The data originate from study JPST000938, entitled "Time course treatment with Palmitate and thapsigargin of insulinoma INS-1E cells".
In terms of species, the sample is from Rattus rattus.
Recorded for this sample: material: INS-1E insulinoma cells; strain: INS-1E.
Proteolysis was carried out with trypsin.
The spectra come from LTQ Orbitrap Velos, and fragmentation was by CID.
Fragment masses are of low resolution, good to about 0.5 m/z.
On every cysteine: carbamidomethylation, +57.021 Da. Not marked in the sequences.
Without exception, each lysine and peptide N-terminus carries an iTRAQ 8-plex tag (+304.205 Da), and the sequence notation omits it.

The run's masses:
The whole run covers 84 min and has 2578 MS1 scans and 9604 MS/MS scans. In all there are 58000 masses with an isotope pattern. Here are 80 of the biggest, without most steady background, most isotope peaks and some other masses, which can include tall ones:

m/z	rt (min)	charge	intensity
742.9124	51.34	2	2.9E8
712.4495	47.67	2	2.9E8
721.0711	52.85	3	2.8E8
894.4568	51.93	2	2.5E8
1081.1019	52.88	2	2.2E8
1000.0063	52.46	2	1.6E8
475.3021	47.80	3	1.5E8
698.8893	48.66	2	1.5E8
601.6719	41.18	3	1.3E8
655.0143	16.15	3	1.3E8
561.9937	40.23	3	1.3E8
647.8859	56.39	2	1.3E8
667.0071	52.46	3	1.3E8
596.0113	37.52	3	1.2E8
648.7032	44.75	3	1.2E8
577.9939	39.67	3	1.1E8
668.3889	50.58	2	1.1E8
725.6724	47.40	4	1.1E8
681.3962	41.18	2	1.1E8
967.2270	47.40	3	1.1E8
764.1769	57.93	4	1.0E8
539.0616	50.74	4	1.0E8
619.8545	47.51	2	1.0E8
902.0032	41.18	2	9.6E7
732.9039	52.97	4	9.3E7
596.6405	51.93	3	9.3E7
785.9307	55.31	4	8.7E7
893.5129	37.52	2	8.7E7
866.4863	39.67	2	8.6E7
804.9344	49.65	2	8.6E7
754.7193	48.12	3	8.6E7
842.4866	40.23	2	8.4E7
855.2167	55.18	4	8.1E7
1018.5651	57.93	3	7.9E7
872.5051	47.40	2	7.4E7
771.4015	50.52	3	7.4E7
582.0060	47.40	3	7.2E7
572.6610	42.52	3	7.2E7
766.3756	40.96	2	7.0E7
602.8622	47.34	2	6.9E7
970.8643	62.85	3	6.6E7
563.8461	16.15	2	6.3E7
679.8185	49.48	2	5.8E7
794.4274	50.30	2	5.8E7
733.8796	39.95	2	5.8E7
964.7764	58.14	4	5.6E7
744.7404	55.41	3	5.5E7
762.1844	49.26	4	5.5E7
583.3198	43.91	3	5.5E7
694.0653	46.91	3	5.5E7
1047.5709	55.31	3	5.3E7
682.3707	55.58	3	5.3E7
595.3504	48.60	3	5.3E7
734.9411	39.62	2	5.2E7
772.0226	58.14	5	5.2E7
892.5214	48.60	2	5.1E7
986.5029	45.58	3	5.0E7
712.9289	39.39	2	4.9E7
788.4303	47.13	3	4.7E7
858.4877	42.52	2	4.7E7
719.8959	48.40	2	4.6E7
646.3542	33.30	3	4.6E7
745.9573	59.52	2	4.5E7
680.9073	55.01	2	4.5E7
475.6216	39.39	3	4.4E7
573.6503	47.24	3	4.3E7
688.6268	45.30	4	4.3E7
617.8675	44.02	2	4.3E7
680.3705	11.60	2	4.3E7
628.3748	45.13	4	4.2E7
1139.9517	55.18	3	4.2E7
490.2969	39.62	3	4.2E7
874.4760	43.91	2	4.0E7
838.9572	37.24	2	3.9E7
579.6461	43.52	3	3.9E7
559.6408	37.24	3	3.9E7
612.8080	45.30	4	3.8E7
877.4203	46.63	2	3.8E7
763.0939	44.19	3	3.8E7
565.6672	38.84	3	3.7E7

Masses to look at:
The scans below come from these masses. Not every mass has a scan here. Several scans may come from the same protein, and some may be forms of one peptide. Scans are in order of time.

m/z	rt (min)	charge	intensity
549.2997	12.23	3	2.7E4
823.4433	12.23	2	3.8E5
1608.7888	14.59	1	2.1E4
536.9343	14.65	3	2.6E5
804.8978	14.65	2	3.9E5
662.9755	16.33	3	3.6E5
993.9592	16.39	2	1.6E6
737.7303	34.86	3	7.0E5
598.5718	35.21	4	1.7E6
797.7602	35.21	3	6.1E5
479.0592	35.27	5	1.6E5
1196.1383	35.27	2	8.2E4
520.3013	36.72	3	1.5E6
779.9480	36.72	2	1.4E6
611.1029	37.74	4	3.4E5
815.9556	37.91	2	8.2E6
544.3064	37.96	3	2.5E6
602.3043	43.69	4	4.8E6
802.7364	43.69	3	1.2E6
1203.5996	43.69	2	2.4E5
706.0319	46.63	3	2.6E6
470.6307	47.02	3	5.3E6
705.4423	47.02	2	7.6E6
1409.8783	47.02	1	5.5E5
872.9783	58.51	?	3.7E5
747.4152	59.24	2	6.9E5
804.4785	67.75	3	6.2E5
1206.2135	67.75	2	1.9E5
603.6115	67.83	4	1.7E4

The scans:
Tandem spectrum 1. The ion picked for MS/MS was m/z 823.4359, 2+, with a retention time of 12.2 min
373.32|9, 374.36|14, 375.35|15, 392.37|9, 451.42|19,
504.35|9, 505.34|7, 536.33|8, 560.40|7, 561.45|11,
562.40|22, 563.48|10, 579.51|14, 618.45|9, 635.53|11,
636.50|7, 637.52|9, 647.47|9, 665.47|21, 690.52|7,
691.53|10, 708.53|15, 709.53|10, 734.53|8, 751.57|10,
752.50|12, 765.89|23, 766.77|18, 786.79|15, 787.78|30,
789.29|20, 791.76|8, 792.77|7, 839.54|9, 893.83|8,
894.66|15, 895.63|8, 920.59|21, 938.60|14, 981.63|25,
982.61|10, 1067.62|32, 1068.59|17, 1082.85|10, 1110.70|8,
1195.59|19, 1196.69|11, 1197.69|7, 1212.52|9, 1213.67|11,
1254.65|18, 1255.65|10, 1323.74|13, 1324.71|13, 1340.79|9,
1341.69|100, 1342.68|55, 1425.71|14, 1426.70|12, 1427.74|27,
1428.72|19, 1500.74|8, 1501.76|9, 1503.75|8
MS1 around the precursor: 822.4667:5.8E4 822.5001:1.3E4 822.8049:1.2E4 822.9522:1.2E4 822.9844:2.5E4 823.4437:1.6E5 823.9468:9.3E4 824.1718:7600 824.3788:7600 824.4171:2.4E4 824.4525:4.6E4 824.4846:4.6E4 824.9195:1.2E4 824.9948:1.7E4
Best match: SGSESSVEQK [very likely]
Source protein: Serine/arginine repetitive matrix 2 (Srrm2, A0A8I6A2Y2, Rattus norvegicus)
Ion assignments: 451.42 [y1], 579.51 [y2], 708.53 [y3], 894.66 [y5], 981.63 [y6], 1110.70 [y7], 1254.65 [y9], 392.37 [b1], 536.33 [b3], 665.47 [b4], 752.50 [b5], 839.54 [b6], 938.60 [b7], 1067.62 [b8], 1195.59 [b9], 561.45 [y2-18], 562.40 [y2-17], 690.52 [y3-18], 691.53 [y3-17], 647.47 [b4-18], 734.53 [b5-18], 920.59 [b7-18], 637.52 [a4], 563.48 [y2-17 iso1], 895.63 [y5 iso1], 982.61 [y6 iso1], 1068.59 [b8 iso1], 1196.69 [b9 iso1], 1255.65 [y9 iso1]

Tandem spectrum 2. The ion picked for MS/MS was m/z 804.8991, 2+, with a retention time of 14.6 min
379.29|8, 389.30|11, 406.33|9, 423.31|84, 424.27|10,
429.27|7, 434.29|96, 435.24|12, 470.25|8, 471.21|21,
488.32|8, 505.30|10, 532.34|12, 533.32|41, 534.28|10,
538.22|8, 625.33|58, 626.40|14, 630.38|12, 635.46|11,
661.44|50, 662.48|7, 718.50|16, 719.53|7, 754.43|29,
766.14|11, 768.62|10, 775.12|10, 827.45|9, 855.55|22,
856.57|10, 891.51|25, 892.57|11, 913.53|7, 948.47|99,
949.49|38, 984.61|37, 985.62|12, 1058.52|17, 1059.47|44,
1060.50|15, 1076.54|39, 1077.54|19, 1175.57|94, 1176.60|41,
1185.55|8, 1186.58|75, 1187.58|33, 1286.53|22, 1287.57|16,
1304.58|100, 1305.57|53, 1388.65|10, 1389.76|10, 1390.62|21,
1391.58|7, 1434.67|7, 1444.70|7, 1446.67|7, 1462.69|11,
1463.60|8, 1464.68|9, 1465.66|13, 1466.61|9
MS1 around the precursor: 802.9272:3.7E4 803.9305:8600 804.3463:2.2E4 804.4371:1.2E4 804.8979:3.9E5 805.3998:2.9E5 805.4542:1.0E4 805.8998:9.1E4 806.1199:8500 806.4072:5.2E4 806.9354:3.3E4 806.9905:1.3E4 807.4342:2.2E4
Best match: EVQGHESDTFR [near certain]
Source protein: Villin-1 (Vil1, A6JVU7, Rattus norvegicus)
Ion assignments: 423.31 [y3], 538.22 [y4], 625.33 [y5], 754.43 [y6], 891.51 [y7], 948.47 [y8], 1076.54 [y9], 1175.57 [y10], 434.29 [b1], 533.32 [b2], 661.44 [b3], 718.50 [b4], 855.55 [b5], 984.61 [b6], 1186.58 [b8], 1434.67 [b10], 1058.52 [y9-18], 1059.47 [y9-17], 406.33 [a1], 505.30 [a2], 424.27 [y3 iso1], 435.24 [b1 iso1], 534.28 [b2 iso1], 626.40 [y5 iso1], 662.48 [b3 iso1], 719.53 [b4 iso1], 856.57 [b5 iso1], 892.57 [y7 iso1], 949.49 [y8 iso1], 985.62 [b6 iso1], 1060.50 [y9-17 iso1], 1077.54 [y9 iso1], 1176.60 [y10 iso1], 1187.58 [b8 iso1]

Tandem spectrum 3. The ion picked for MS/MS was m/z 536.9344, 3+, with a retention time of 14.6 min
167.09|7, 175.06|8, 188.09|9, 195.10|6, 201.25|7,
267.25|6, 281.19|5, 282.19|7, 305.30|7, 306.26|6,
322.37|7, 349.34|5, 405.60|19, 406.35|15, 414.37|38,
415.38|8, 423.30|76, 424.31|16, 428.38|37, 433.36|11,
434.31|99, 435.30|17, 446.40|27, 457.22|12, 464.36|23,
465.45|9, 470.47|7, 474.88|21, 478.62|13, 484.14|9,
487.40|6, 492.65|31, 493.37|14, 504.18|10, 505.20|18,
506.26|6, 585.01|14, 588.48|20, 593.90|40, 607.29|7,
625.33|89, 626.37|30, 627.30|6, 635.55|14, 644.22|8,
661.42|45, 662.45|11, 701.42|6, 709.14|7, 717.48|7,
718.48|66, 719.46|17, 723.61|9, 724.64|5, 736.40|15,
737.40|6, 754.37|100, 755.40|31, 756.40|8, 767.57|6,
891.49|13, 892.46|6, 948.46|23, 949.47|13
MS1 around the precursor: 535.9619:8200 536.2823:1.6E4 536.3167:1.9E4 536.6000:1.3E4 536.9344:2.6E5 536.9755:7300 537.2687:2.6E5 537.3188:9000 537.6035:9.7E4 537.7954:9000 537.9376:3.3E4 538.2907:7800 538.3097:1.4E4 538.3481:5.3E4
Same neutral mass as scan 2, in a different charge state and at about the same time. The peaks in common include that scan's b1, b3, b4, y3, y5, y6, y7 and y8.
Best match: EVQGHESDTFR [near certain]
Source protein: Villin-1 (Vil1, A6JVU7, Rattus norvegicus)
Ion assignments: 175.06 [y1], 322.37 [y2], 423.30 [y3], 625.33 [y5], 754.37 [y6], 891.49 [y7], 446.40 [y7^2], 948.46 [y8], 474.88 [y8^2], 588.48 [y10^2], 434.31 [b1], 661.42 [b3], 718.48 [b4], 428.38 [b5^2], 492.65 [b6^2], 593.90 [b8^2], 607.29 [y5-18], 736.40 [y6-18], 701.42 [b4-17], 585.01 [b8-18^2], 635.55 [b9-18^2], 424.31 [y3 iso1], 435.30 [b1 iso1], 626.37 [y5 iso1], 662.45 [b3 iso1], 719.46 [b4 iso1], 755.40 [y6 iso1], 892.46 [y7 iso1], 949.47 [y8 iso1]

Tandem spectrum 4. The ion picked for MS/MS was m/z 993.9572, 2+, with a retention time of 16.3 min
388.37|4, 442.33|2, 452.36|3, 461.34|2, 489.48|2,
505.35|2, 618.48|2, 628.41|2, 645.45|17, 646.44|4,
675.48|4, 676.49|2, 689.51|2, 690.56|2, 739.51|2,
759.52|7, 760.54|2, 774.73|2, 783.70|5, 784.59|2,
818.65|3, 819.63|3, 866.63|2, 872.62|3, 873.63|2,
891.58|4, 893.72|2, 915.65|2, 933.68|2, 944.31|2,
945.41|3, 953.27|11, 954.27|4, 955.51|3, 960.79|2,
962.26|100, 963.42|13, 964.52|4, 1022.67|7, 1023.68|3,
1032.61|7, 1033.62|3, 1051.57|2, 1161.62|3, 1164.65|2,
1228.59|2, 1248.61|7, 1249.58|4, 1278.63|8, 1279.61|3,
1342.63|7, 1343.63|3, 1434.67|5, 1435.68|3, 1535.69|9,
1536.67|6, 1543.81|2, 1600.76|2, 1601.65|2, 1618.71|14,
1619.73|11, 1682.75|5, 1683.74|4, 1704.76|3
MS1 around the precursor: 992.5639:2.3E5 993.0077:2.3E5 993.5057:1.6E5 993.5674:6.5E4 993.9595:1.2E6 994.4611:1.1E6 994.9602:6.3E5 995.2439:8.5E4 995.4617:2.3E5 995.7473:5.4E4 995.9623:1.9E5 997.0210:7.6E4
Best match: M[+15.9949]TGESECLNPSAQSR [near certain]
Source protein: STE20-like serine/threonine-protein kinase (Slk, O08815, Rattus norvegicus)
Ion assignments: 461.34 [y4], 645.45 [y6], 872.62 [y8], 1032.61 [y9], 1161.62 [y10], 1248.61 [y11], 689.51 [y12^2], 1434.67 [y13], 1535.69 [y14], 452.36 [b1], 739.51 [b4], 955.51 [b6], 1228.59 [b8], 1342.63 [b9], 646.44 [y6 iso1], 873.63 [y8 iso1], 1033.62 [y9 iso1], 1249.58 [y11 iso1], 1343.63 [b9 iso1], 1435.68 [y13 iso1], 1536.67 [y14 iso1]

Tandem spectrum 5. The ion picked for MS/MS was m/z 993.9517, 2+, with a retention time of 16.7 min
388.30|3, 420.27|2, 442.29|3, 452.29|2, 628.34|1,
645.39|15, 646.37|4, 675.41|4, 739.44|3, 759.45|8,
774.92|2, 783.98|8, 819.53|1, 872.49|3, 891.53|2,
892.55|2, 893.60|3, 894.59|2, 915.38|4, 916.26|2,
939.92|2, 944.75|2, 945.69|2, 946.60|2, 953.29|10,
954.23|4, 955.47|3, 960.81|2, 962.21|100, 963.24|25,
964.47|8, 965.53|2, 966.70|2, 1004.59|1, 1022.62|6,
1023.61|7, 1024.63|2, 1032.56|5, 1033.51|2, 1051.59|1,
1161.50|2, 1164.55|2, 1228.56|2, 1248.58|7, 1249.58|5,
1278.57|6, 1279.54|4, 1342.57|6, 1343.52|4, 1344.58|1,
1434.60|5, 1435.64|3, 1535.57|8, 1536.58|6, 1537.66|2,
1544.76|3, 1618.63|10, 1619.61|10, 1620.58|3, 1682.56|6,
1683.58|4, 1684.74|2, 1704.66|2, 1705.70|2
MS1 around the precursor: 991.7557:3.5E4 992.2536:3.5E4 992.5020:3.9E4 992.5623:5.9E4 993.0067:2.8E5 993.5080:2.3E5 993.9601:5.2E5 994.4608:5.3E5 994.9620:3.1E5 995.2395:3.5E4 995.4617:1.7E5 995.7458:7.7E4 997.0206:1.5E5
The same precursor as scan 4 and at about the same time. The peaks in common include scan 4's b9, y6, y8, y9, y10, y11, y13 and y14.
Best match: M[+15.9949]TGESECLNPSAQSR [very likely]
Source protein: STE20-like serine/threonine-protein kinase (Slk, O08815, Rattus norvegicus)
Ion assignments: 645.39 [y6], 872.49 [y8], 1032.56 [y9], 1161.50 [y10], 1248.58 [y11], 1434.60 [y13], 1535.57 [y14], 452.29 [b1], 739.44 [b4], 955.47 [b6], 1228.56 [b8], 1342.57 [b9], 646.37 [y6 iso1], 1033.51 [y9 iso1], 1249.58 [y11 iso1], 1343.52 [b9 iso1], 1435.64 [y13 iso1], 1536.58 [y14 iso1]

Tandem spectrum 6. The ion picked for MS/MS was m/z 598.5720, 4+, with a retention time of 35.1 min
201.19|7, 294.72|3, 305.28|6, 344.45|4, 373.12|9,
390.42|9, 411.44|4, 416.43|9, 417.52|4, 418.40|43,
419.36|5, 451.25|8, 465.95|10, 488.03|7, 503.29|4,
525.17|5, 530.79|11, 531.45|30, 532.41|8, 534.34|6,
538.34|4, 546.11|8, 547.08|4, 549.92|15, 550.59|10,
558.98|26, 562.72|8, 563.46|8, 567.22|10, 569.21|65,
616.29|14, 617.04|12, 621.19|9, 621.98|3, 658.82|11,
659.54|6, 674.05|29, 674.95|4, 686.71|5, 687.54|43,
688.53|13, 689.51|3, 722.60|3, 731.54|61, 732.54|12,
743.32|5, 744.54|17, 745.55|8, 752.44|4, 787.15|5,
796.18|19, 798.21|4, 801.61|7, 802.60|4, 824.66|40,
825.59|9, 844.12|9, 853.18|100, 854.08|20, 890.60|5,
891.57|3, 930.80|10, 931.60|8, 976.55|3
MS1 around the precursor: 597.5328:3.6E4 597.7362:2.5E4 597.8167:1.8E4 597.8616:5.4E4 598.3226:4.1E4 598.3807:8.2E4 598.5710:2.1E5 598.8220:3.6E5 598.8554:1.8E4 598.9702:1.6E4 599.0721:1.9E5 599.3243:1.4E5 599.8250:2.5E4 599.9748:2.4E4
Best match: ILGVGGEDDDGEVHRSK [near certain]
Source protein: Tumor protein p53-inducible protein 11 (Tp53i11, B3DMA0, Rattus norvegicus)
Ion assignments: 451.25 [y1], 538.34 [y2], 416.43 [y4^2], 558.98 [y7^2], 616.29 [y8^2], 674.05 [y9^2], 796.18 [y11^2], 824.66 [y12^2], 853.18 [y13^2], 569.21 [y13^3], 621.19 [y15^3], 418.40 [b1], 531.45 [b2], 687.54 [b4], 744.54 [b5], 801.61 [b6], 844.12 [y13-18^2], 390.42 [a1], 659.54 [a4], 465.95 [y5^2 or b7^2], 731.54 [b12^2 or y10^2], 419.36 [b1 iso1], 532.41 [b2 iso1], 688.53 [b4 iso1], 745.55 [b5 iso1], 802.60 [b6 iso1]

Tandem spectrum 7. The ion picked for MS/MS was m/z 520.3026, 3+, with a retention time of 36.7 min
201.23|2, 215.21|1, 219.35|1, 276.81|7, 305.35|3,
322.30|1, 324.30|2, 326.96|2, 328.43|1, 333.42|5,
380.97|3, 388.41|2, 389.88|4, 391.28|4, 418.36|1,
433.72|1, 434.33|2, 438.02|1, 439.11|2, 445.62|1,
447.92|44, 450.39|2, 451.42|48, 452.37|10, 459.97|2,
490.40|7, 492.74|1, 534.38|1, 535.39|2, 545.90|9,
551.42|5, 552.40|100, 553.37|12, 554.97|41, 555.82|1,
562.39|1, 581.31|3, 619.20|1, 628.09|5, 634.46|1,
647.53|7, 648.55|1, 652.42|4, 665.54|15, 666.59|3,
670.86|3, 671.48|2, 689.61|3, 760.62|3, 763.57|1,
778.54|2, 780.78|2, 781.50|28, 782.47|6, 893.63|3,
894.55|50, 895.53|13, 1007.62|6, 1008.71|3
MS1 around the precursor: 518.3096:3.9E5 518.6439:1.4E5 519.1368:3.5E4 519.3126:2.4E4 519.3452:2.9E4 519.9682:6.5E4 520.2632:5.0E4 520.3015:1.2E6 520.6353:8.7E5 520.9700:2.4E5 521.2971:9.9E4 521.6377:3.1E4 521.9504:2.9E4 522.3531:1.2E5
Best match: M[+15.9949]EAELITK [near certain]
Source protein: Negative elongation factor complex member B (Nelfb, D4ACV0, Rattus norvegicus)
Ion assignments: 451.42 [y1], 552.40 [y2], 276.81 [y2^2], 665.54 [y3], 333.42 [y3^2], 389.88 [y4^2], 581.31 [b2], 652.42 [b3], 781.50 [b4], 391.28 [b4^2], 894.55 [b5], 447.92 [b5^2], 1007.62 [b6], 434.33 [y1-17], 535.39 [y2-17], 647.53 [y3-18], 760.62 [y4-18], 380.97 [y4-18^2], 648.55 [y3-18 iso1], 666.59 [y3 iso1], 782.47 [b4 iso1], 895.53 [b5 iso1], 1008.71 [b6 iso1]

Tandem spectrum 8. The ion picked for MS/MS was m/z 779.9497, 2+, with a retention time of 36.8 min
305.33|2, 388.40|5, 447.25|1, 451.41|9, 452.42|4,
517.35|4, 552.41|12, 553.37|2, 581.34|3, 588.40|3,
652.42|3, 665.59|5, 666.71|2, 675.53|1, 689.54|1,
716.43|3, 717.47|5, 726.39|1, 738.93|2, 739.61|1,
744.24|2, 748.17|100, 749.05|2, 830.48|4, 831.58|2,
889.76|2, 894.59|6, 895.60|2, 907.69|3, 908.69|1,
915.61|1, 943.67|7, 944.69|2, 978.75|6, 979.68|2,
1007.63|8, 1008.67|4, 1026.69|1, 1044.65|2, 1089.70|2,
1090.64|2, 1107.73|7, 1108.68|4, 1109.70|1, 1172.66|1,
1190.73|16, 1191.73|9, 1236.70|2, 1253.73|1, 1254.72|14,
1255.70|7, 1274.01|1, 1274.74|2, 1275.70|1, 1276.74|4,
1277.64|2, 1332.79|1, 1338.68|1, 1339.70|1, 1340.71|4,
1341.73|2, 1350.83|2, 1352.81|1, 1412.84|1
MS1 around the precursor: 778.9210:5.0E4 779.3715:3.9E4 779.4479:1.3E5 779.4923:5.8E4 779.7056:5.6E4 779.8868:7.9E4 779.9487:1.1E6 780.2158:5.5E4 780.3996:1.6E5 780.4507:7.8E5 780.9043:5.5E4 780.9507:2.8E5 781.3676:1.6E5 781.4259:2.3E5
Same neutral mass as scan 7, at another charge and at about the same time. Recurring here: scan 7's b2, b3, b5, b6, y1, y2 and y3.
Best match: M[+15.9949]EAELITK [near certain]
Source protein: Negative elongation factor complex member B (Nelfb, D4ACV0, Rattus norvegicus)
Ion assignments: 451.41 [y1], 552.41 [y2], 665.59 [y3], 907.69 [y5], 978.75 [y6], 1107.73 [y7], 581.34 [b2], 652.42 [b3], 894.59 [b5], 1007.63 [b6], 1108.68 [b7], 666.71 [y3 iso1], 895.60 [b5 iso1], 908.69 [y5 iso1], 1008.67 [b6 iso1], 1109.70 [b7 iso1]

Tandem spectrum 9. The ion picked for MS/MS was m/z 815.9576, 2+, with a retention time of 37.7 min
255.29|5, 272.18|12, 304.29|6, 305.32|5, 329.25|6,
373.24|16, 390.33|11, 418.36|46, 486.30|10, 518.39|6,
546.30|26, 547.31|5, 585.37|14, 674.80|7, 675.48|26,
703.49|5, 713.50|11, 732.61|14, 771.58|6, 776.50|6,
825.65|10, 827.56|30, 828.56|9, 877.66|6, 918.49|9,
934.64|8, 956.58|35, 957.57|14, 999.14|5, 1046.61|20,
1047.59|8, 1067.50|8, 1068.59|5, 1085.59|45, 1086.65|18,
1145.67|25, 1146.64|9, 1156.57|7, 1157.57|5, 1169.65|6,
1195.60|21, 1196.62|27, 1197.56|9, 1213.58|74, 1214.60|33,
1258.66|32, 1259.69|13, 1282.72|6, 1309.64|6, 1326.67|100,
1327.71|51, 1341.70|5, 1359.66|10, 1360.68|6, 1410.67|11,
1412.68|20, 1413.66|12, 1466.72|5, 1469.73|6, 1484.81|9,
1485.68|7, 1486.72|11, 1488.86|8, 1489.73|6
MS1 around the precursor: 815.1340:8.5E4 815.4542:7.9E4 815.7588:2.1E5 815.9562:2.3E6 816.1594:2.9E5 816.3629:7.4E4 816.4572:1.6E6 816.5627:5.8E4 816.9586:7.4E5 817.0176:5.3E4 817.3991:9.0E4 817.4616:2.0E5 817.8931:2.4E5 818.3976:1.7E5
Best match: LQEENQVITPR [near certain]
Source protein: Villin-1 (Vil1, A6JVU7, Rattus norvegicus)
Ion assignments: 272.18 [y2], 373.24 [y3], 486.30 [y4], 585.37 [y5], 713.50 [y6], 827.56 [y7], 956.58 [y8], 1085.59 [y9], 1213.58 [y10], 418.36 [b1], 546.30 [b2], 675.48 [b3], 918.49 [b5], 1046.61 [b6], 1145.67 [b7], 1258.66 [b8], 1359.66 [b9], 255.29 [y2-17], 1067.50 [y9-18], 1195.60 [y10-18], 1196.62 [y10-17], 1341.70 [b9-18], 390.33 [a1], 518.39 [a2], 776.50 [a4], 547.31 [b2 iso1], 828.56 [y7 iso1], 957.57 [y8 iso1], 1047.59 [b6 iso1], 1086.65 [y9 iso1], 1146.64 [b7 iso1], 1197.56 [y10-17 iso1], 1214.60 [y10 iso1], 1259.69 [b8 iso1], 1360.68 [b9 iso1]

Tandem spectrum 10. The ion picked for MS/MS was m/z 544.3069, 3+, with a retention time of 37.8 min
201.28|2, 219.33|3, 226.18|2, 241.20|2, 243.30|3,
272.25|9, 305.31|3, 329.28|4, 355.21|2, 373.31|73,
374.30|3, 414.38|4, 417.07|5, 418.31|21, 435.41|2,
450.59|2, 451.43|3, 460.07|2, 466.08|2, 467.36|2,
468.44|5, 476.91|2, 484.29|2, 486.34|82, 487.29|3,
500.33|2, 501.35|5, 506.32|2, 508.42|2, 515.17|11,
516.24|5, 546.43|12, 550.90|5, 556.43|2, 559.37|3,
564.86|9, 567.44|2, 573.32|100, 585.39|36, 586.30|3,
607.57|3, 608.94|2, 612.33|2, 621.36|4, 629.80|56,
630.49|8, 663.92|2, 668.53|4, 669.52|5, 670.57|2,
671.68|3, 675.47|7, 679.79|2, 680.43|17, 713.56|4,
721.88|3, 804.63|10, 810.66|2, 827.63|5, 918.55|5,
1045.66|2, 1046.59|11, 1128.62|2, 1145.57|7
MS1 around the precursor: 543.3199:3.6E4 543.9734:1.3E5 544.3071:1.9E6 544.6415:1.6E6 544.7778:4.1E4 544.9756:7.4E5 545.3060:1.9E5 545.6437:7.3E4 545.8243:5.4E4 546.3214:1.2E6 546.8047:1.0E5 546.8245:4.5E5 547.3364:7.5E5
Same neutral mass as scan 9, at another charge and at about the same time. Recurring here: scan 9's b6, b7, y2, y3, y4, y5, y6 and y7.
Best match: LQEENQVITPR [near certain]
Source protein: Villin-1 (Vil1, A6JVU7, Rattus norvegicus)
Ion assignments: 272.25 [y2], 373.31 [y3], 486.34 [y4], 585.39 [y5], 713.56 [y6], 827.63 [y7], 414.38 [y7^2], 607.57 [y10^2], 418.31 [b1], 546.43 [b2], 675.47 [b3], 804.63 [b4], 918.55 [b5], 1046.59 [b6], 1145.57 [b7], 573.32 [b7^2], 629.80 [b8^2], 680.43 [b9^2], 355.21 [y3-18], 468.44 [y4-18], 515.17 [b6-18^2], 374.30 [y3 iso1], 487.29 [y4 iso1], 586.30 [y5 iso1]

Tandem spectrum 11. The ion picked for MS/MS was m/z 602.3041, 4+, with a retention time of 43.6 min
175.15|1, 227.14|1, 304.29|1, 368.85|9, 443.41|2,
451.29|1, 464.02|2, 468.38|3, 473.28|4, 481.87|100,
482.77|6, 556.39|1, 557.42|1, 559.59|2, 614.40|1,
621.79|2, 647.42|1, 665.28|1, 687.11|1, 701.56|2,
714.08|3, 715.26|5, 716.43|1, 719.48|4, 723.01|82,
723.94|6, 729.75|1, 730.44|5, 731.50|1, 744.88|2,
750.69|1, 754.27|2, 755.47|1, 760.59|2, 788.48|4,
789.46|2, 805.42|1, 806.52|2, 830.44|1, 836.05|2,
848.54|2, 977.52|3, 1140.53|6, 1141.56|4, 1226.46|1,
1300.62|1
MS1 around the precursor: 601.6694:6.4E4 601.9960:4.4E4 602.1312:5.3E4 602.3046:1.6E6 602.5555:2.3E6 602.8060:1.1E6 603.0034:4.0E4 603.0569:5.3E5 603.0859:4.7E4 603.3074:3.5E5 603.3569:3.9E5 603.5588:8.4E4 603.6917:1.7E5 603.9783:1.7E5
Best match: YFDRINESDPEYLRER [near certain]
Source protein: Gamma-adducin (Add3, Q62847, Rattus norvegicus)
Ion assignments: 368.85 [y5^2], 481.87 [y7^2], 468.38 [b1], 730.44 [b3], 621.79 [b7^2], 723.01 [b9^2], 836.05 [b11^2], 744.88 [b15^3], 719.48 [y5-17], 714.08 [b9-18^2], 731.50 [b3 iso1]

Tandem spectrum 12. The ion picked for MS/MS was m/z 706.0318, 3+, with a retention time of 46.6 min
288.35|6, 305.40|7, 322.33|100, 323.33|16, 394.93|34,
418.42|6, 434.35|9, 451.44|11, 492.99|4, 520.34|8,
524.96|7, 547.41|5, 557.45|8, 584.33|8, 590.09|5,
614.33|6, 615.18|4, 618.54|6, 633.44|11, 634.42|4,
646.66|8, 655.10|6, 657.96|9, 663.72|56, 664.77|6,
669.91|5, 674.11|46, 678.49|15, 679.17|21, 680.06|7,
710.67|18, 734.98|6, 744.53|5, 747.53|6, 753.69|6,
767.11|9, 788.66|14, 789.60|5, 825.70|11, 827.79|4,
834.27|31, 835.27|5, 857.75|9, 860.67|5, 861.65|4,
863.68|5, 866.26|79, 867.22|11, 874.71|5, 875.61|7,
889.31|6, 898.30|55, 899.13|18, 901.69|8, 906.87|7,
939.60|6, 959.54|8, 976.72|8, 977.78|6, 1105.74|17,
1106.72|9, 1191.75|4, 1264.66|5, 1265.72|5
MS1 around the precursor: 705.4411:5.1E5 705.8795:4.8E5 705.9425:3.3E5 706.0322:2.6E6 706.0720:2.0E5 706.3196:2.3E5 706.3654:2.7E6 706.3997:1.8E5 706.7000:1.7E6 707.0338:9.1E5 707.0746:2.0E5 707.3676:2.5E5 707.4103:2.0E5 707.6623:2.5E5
Best match: IRVDIM[+15.9949]ENQIM[+15.9949]DFR [near certain]
Source protein: Glutathione S-transferase Mu 5 (Gstm5, Q9Z1B2, Rattus norvegicus)
Ion assignments: 322.33 [y2], 584.33 [y4], 825.70 [y6], 939.60 [y7], 418.42 [b1], 788.66 [b4], 394.93 [b4^2], 901.69 [b5], 451.44 [b5^2], 524.96 [b6^2], 646.66 [b8^2], 710.67 [b9^2], 767.11 [b10^2], 898.30 [b12^2], 557.45 [b2-17], 789.60 [b4 iso1]

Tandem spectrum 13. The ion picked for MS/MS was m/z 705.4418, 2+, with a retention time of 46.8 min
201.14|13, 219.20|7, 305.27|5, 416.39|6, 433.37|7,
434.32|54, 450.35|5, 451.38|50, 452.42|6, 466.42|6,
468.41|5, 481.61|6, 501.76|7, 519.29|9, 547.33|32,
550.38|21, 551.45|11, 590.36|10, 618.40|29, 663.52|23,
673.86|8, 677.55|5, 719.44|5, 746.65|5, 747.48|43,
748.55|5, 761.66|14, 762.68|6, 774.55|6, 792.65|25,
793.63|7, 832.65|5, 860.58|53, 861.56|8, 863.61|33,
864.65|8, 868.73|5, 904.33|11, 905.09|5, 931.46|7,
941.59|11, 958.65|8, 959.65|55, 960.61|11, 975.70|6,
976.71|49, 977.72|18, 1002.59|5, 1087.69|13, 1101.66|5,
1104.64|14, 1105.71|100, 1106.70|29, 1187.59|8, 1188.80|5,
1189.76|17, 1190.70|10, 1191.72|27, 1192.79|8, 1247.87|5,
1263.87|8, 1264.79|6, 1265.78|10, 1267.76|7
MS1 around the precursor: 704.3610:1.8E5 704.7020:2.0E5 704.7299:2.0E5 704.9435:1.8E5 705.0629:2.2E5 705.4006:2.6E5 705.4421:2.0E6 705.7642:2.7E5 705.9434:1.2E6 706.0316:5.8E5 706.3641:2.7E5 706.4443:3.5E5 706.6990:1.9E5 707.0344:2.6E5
Best match: ELAELVK [near certain]
Source protein: Potassium channel subfamily T member 2 (Kcnt2, Q6UVM4, Rattus norvegicus)
Ion assignments: 451.38 [y1], 550.38 [y2], 663.52 [y3], 792.65 [y4], 863.61 [y5], 976.71 [y6], 434.32 [b1], 547.33 [b2], 618.40 [b3], 747.48 [b4], 860.58 [b5], 959.65 [b6], 433.37 [y1-18], 774.55 [y4-18], 958.65 [y6-18], 941.59 [b6-18], 519.29 [a2], 590.36 [a3], 719.44 [a4], 832.65 [a5], 452.42 [y1 iso1], 748.55 [b4 iso1], 793.63 [y4 iso1], 861.56 [b5 iso1], 864.65 [y5 iso1], 960.61 [b6 iso1], 977.72 [y6 iso1]

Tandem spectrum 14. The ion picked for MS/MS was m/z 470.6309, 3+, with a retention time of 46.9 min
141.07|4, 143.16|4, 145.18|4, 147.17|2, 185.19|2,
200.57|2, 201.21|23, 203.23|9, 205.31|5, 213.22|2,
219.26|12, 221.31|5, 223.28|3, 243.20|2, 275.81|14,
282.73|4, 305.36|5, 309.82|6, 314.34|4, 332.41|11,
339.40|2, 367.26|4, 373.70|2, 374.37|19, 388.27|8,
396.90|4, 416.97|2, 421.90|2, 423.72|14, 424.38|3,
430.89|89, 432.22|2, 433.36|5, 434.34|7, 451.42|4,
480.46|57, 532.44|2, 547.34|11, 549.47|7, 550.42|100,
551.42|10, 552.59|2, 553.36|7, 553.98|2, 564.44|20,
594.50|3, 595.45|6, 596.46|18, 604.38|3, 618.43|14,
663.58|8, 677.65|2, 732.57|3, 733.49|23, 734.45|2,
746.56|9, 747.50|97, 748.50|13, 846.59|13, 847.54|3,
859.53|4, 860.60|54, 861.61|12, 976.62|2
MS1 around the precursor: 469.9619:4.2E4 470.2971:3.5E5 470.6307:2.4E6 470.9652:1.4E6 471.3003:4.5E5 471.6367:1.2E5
Same neutral mass as scan 13, in a different charge state and at about the same time. Shared peaks include that scan's b2, b3, b4, b5, y1, y2, y3 and y6.
Best match: ELAELVK [near certain]
Source protein: Potassium channel subfamily T member 2 (Kcnt2, Q6UVM4, Rattus norvegicus)
Ion assignments: 451.42 [y1], 550.42 [y2], 275.81 [y2^2], 663.58 [y3], 332.41 [y3^2], 396.90 [y4^2], 976.62 [y6], 547.34 [b2], 618.43 [b3], 747.50 [b4], 374.37 [b4^2], 860.60 [b5], 430.89 [b5^2], 480.46 [b6^2], 433.36 [y1-18], 532.44 [y2-18], 846.59 [y5-17], 421.90 [b5-18^2], 551.42 [y2 iso1], 748.50 [b4 iso1], 847.54 [y5-17 iso1], 861.61 [b5 iso1]

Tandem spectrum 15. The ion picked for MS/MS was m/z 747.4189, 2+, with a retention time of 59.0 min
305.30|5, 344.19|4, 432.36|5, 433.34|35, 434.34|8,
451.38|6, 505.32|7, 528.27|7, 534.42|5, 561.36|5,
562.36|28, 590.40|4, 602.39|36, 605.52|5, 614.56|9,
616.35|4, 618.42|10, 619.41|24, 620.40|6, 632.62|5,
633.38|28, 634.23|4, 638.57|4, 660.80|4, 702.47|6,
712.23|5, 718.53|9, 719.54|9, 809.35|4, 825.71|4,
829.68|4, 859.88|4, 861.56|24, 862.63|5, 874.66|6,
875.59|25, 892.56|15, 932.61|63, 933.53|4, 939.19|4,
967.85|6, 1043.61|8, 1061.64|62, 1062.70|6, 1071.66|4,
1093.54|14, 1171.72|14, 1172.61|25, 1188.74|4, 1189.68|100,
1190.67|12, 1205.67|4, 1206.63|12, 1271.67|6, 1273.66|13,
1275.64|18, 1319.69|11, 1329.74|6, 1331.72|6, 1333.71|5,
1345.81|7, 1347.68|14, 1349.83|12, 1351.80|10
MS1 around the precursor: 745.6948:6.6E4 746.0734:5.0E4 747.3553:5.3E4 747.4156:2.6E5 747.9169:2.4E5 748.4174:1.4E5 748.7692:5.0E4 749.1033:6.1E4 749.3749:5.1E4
Best match: QEALEW[+31.9898]LLR [very likely]
Source protein: Xaa-Pro aminopeptidase 1 (Xpnpep1, O54975, Rattus norvegicus)
Ion assignments: 619.41 [y4], 861.56 [y6], 932.61 [y7], 1061.64 [y8], 433.34 [b1], 562.36 [b2], 633.38 [b3], 875.59 [b5], 1093.54 [b6], 1206.63 [b7], 1319.69 [b8], 602.39 [y4-17], 1043.61 [y8-18], 616.35 [b3-17], 1188.74 [b7-18], 1189.68 [b7-17], 534.42 [a2], 605.52 [a3], 718.53 [a4], 434.34 [b1 iso1], 620.40 [y4 iso1], 634.23 [b3 iso1], 862.63 [y6 iso1], 933.53 [y7 iso1], 1062.70 [y8 iso1], 1190.67 [b7-17 iso1]

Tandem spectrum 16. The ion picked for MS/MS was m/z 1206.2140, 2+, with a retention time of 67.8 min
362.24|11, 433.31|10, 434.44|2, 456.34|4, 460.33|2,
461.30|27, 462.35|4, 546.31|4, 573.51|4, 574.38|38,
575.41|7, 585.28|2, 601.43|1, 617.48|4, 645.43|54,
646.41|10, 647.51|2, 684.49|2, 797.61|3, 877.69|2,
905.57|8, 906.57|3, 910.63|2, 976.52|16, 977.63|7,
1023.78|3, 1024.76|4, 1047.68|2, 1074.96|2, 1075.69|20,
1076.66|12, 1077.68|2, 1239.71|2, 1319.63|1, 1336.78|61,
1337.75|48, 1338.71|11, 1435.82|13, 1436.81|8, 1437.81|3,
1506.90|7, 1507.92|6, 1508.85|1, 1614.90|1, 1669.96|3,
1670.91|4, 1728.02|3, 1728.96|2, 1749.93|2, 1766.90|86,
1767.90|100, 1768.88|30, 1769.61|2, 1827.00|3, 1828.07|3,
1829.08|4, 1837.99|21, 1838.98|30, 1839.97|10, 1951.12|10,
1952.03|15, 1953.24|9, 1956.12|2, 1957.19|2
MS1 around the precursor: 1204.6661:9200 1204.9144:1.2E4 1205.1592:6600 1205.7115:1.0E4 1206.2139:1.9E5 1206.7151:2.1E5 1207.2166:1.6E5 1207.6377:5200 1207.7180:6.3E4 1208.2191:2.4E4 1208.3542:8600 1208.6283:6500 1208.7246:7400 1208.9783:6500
Best match: GVLAPYAVPSELLLVEAIPR [near certain]
Source protein: Acyl-CoA synthetase family member 3 (Acsf3, D3ZUX7, Rattus norvegicus)
Ion assignments: 456.34 [y4], 585.28 [y5], 684.49 [y6], 797.61 [y7], 910.63 [y8], 1023.78 [y9], 1239.71 [y11], 1336.78 [y12], 1435.82 [y13], 1506.90 [y14], 1669.96 [y15], 1766.90 [y16], 1837.99 [y17], 1951.12 [y18], 362.24 [b1], 461.30 [b2], 574.38 [b3], 645.43 [b4], 905.57 [b6], 976.52 [b7], 1075.69 [b8], 1614.90 [b13], 1728.02 [b14], 1827.00 [b15], 1956.12 [b16], 1749.93 [y16-17], 433.31 [a2], 546.31 [a3], 617.48 [a4], 1047.68 [a8], 462.35 [b2 iso1], 575.41 [b3 iso1], 646.41 [b4 iso1], 906.57 [b6 iso1], 977.63 [b7 iso1], 1076.66 [b8 iso1], 1337.75 [y12 iso1], 1436.81 [y13 iso1], 1507.92 [y14 iso1], 1728.96 [b14 iso1], 1767.90 [y16 iso1], 1828.07 [b15 iso1], 1957.19 [b16 iso1]

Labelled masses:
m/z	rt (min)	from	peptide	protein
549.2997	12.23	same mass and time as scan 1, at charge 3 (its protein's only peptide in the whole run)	SGSESSVEQK	Srrm2 (rests on one peptide)
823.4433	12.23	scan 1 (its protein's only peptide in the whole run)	SGSESSVEQK	Srrm2 (rests on one peptide)
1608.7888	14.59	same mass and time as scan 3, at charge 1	EVQGHESDTFR	Vil1
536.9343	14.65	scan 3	EVQGHESDTFR	Vil1
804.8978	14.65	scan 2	EVQGHESDTFR	Vil1
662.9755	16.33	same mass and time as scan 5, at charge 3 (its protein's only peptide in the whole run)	M[+15.9949]TGESECLNPSAQSR	Slk (rests on one peptide)
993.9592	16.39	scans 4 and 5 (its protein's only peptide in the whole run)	M[+15.9949]TGESECLNPSAQSR	Slk (rests on one peptide)
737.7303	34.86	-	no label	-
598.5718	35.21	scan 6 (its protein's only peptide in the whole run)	ILGVGGEDDDGEVHRSK	Tp53i11 (rests on one peptide)
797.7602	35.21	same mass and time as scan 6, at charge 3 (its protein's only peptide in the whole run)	ILGVGGEDDDGEVHRSK	Tp53i11 (rests on one peptide)
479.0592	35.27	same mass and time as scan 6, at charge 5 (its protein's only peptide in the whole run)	ILGVGGEDDDGEVHRSK	Tp53i11 (rests on one peptide)
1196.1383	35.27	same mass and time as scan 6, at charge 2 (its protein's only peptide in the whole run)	ILGVGGEDDDGEVHRSK	Tp53i11 (rests on one peptide)
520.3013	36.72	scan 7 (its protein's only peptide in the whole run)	M[+15.9949]EAELITK	Nelfb (rests on one peptide)
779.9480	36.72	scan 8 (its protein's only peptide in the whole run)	M[+15.9949]EAELITK	Nelfb (rests on one peptide)
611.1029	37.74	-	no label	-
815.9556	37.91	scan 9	LQEENQVITPR	Vil1
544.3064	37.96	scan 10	LQEENQVITPR	Vil1
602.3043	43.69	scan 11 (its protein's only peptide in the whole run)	YFDRINESDPEYLRER	Add3 (rests on one peptide)
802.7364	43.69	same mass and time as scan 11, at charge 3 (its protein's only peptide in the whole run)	YFDRINESDPEYLRER	Add3 (rests on one peptide)
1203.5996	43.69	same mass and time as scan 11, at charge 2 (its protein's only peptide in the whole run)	YFDRINESDPEYLRER	Add3 (rests on one peptide)
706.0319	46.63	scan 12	IRVDIM[+15.9949]ENQIM[+15.9949]DFR	Gstm5
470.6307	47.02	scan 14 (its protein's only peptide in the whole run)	ELAELVK	Kcnt2 (rests on one peptide)
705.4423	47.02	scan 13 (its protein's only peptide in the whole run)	ELAELVK	Kcnt2 (rests on one peptide)
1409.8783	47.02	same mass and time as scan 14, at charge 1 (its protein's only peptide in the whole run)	ELAELVK	Kcnt2 (rests on one peptide)
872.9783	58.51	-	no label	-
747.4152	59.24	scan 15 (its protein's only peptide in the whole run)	QEALEW[+31.9898]LLR	Xpnpep1 (rests on one peptide)
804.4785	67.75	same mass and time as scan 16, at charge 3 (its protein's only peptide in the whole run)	GVLAPYAVPSELLLVEAIPR	Acsf3 (rests on one peptide)
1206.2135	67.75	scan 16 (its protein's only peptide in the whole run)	GVLAPYAVPSELLLVEAIPR	Acsf3 (rests on one peptide)
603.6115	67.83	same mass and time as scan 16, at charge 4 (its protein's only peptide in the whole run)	GVLAPYAVPSELLLVEAIPR	Acsf3 (rests on one peptide)

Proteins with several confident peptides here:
- Scans 2, 3, 9 and 10: 2 peptides of Villin-1 (Vil1, A6JVU7, Rattus norvegicus). These scans cover residues 98-108 and 610-620 of its 827 residues.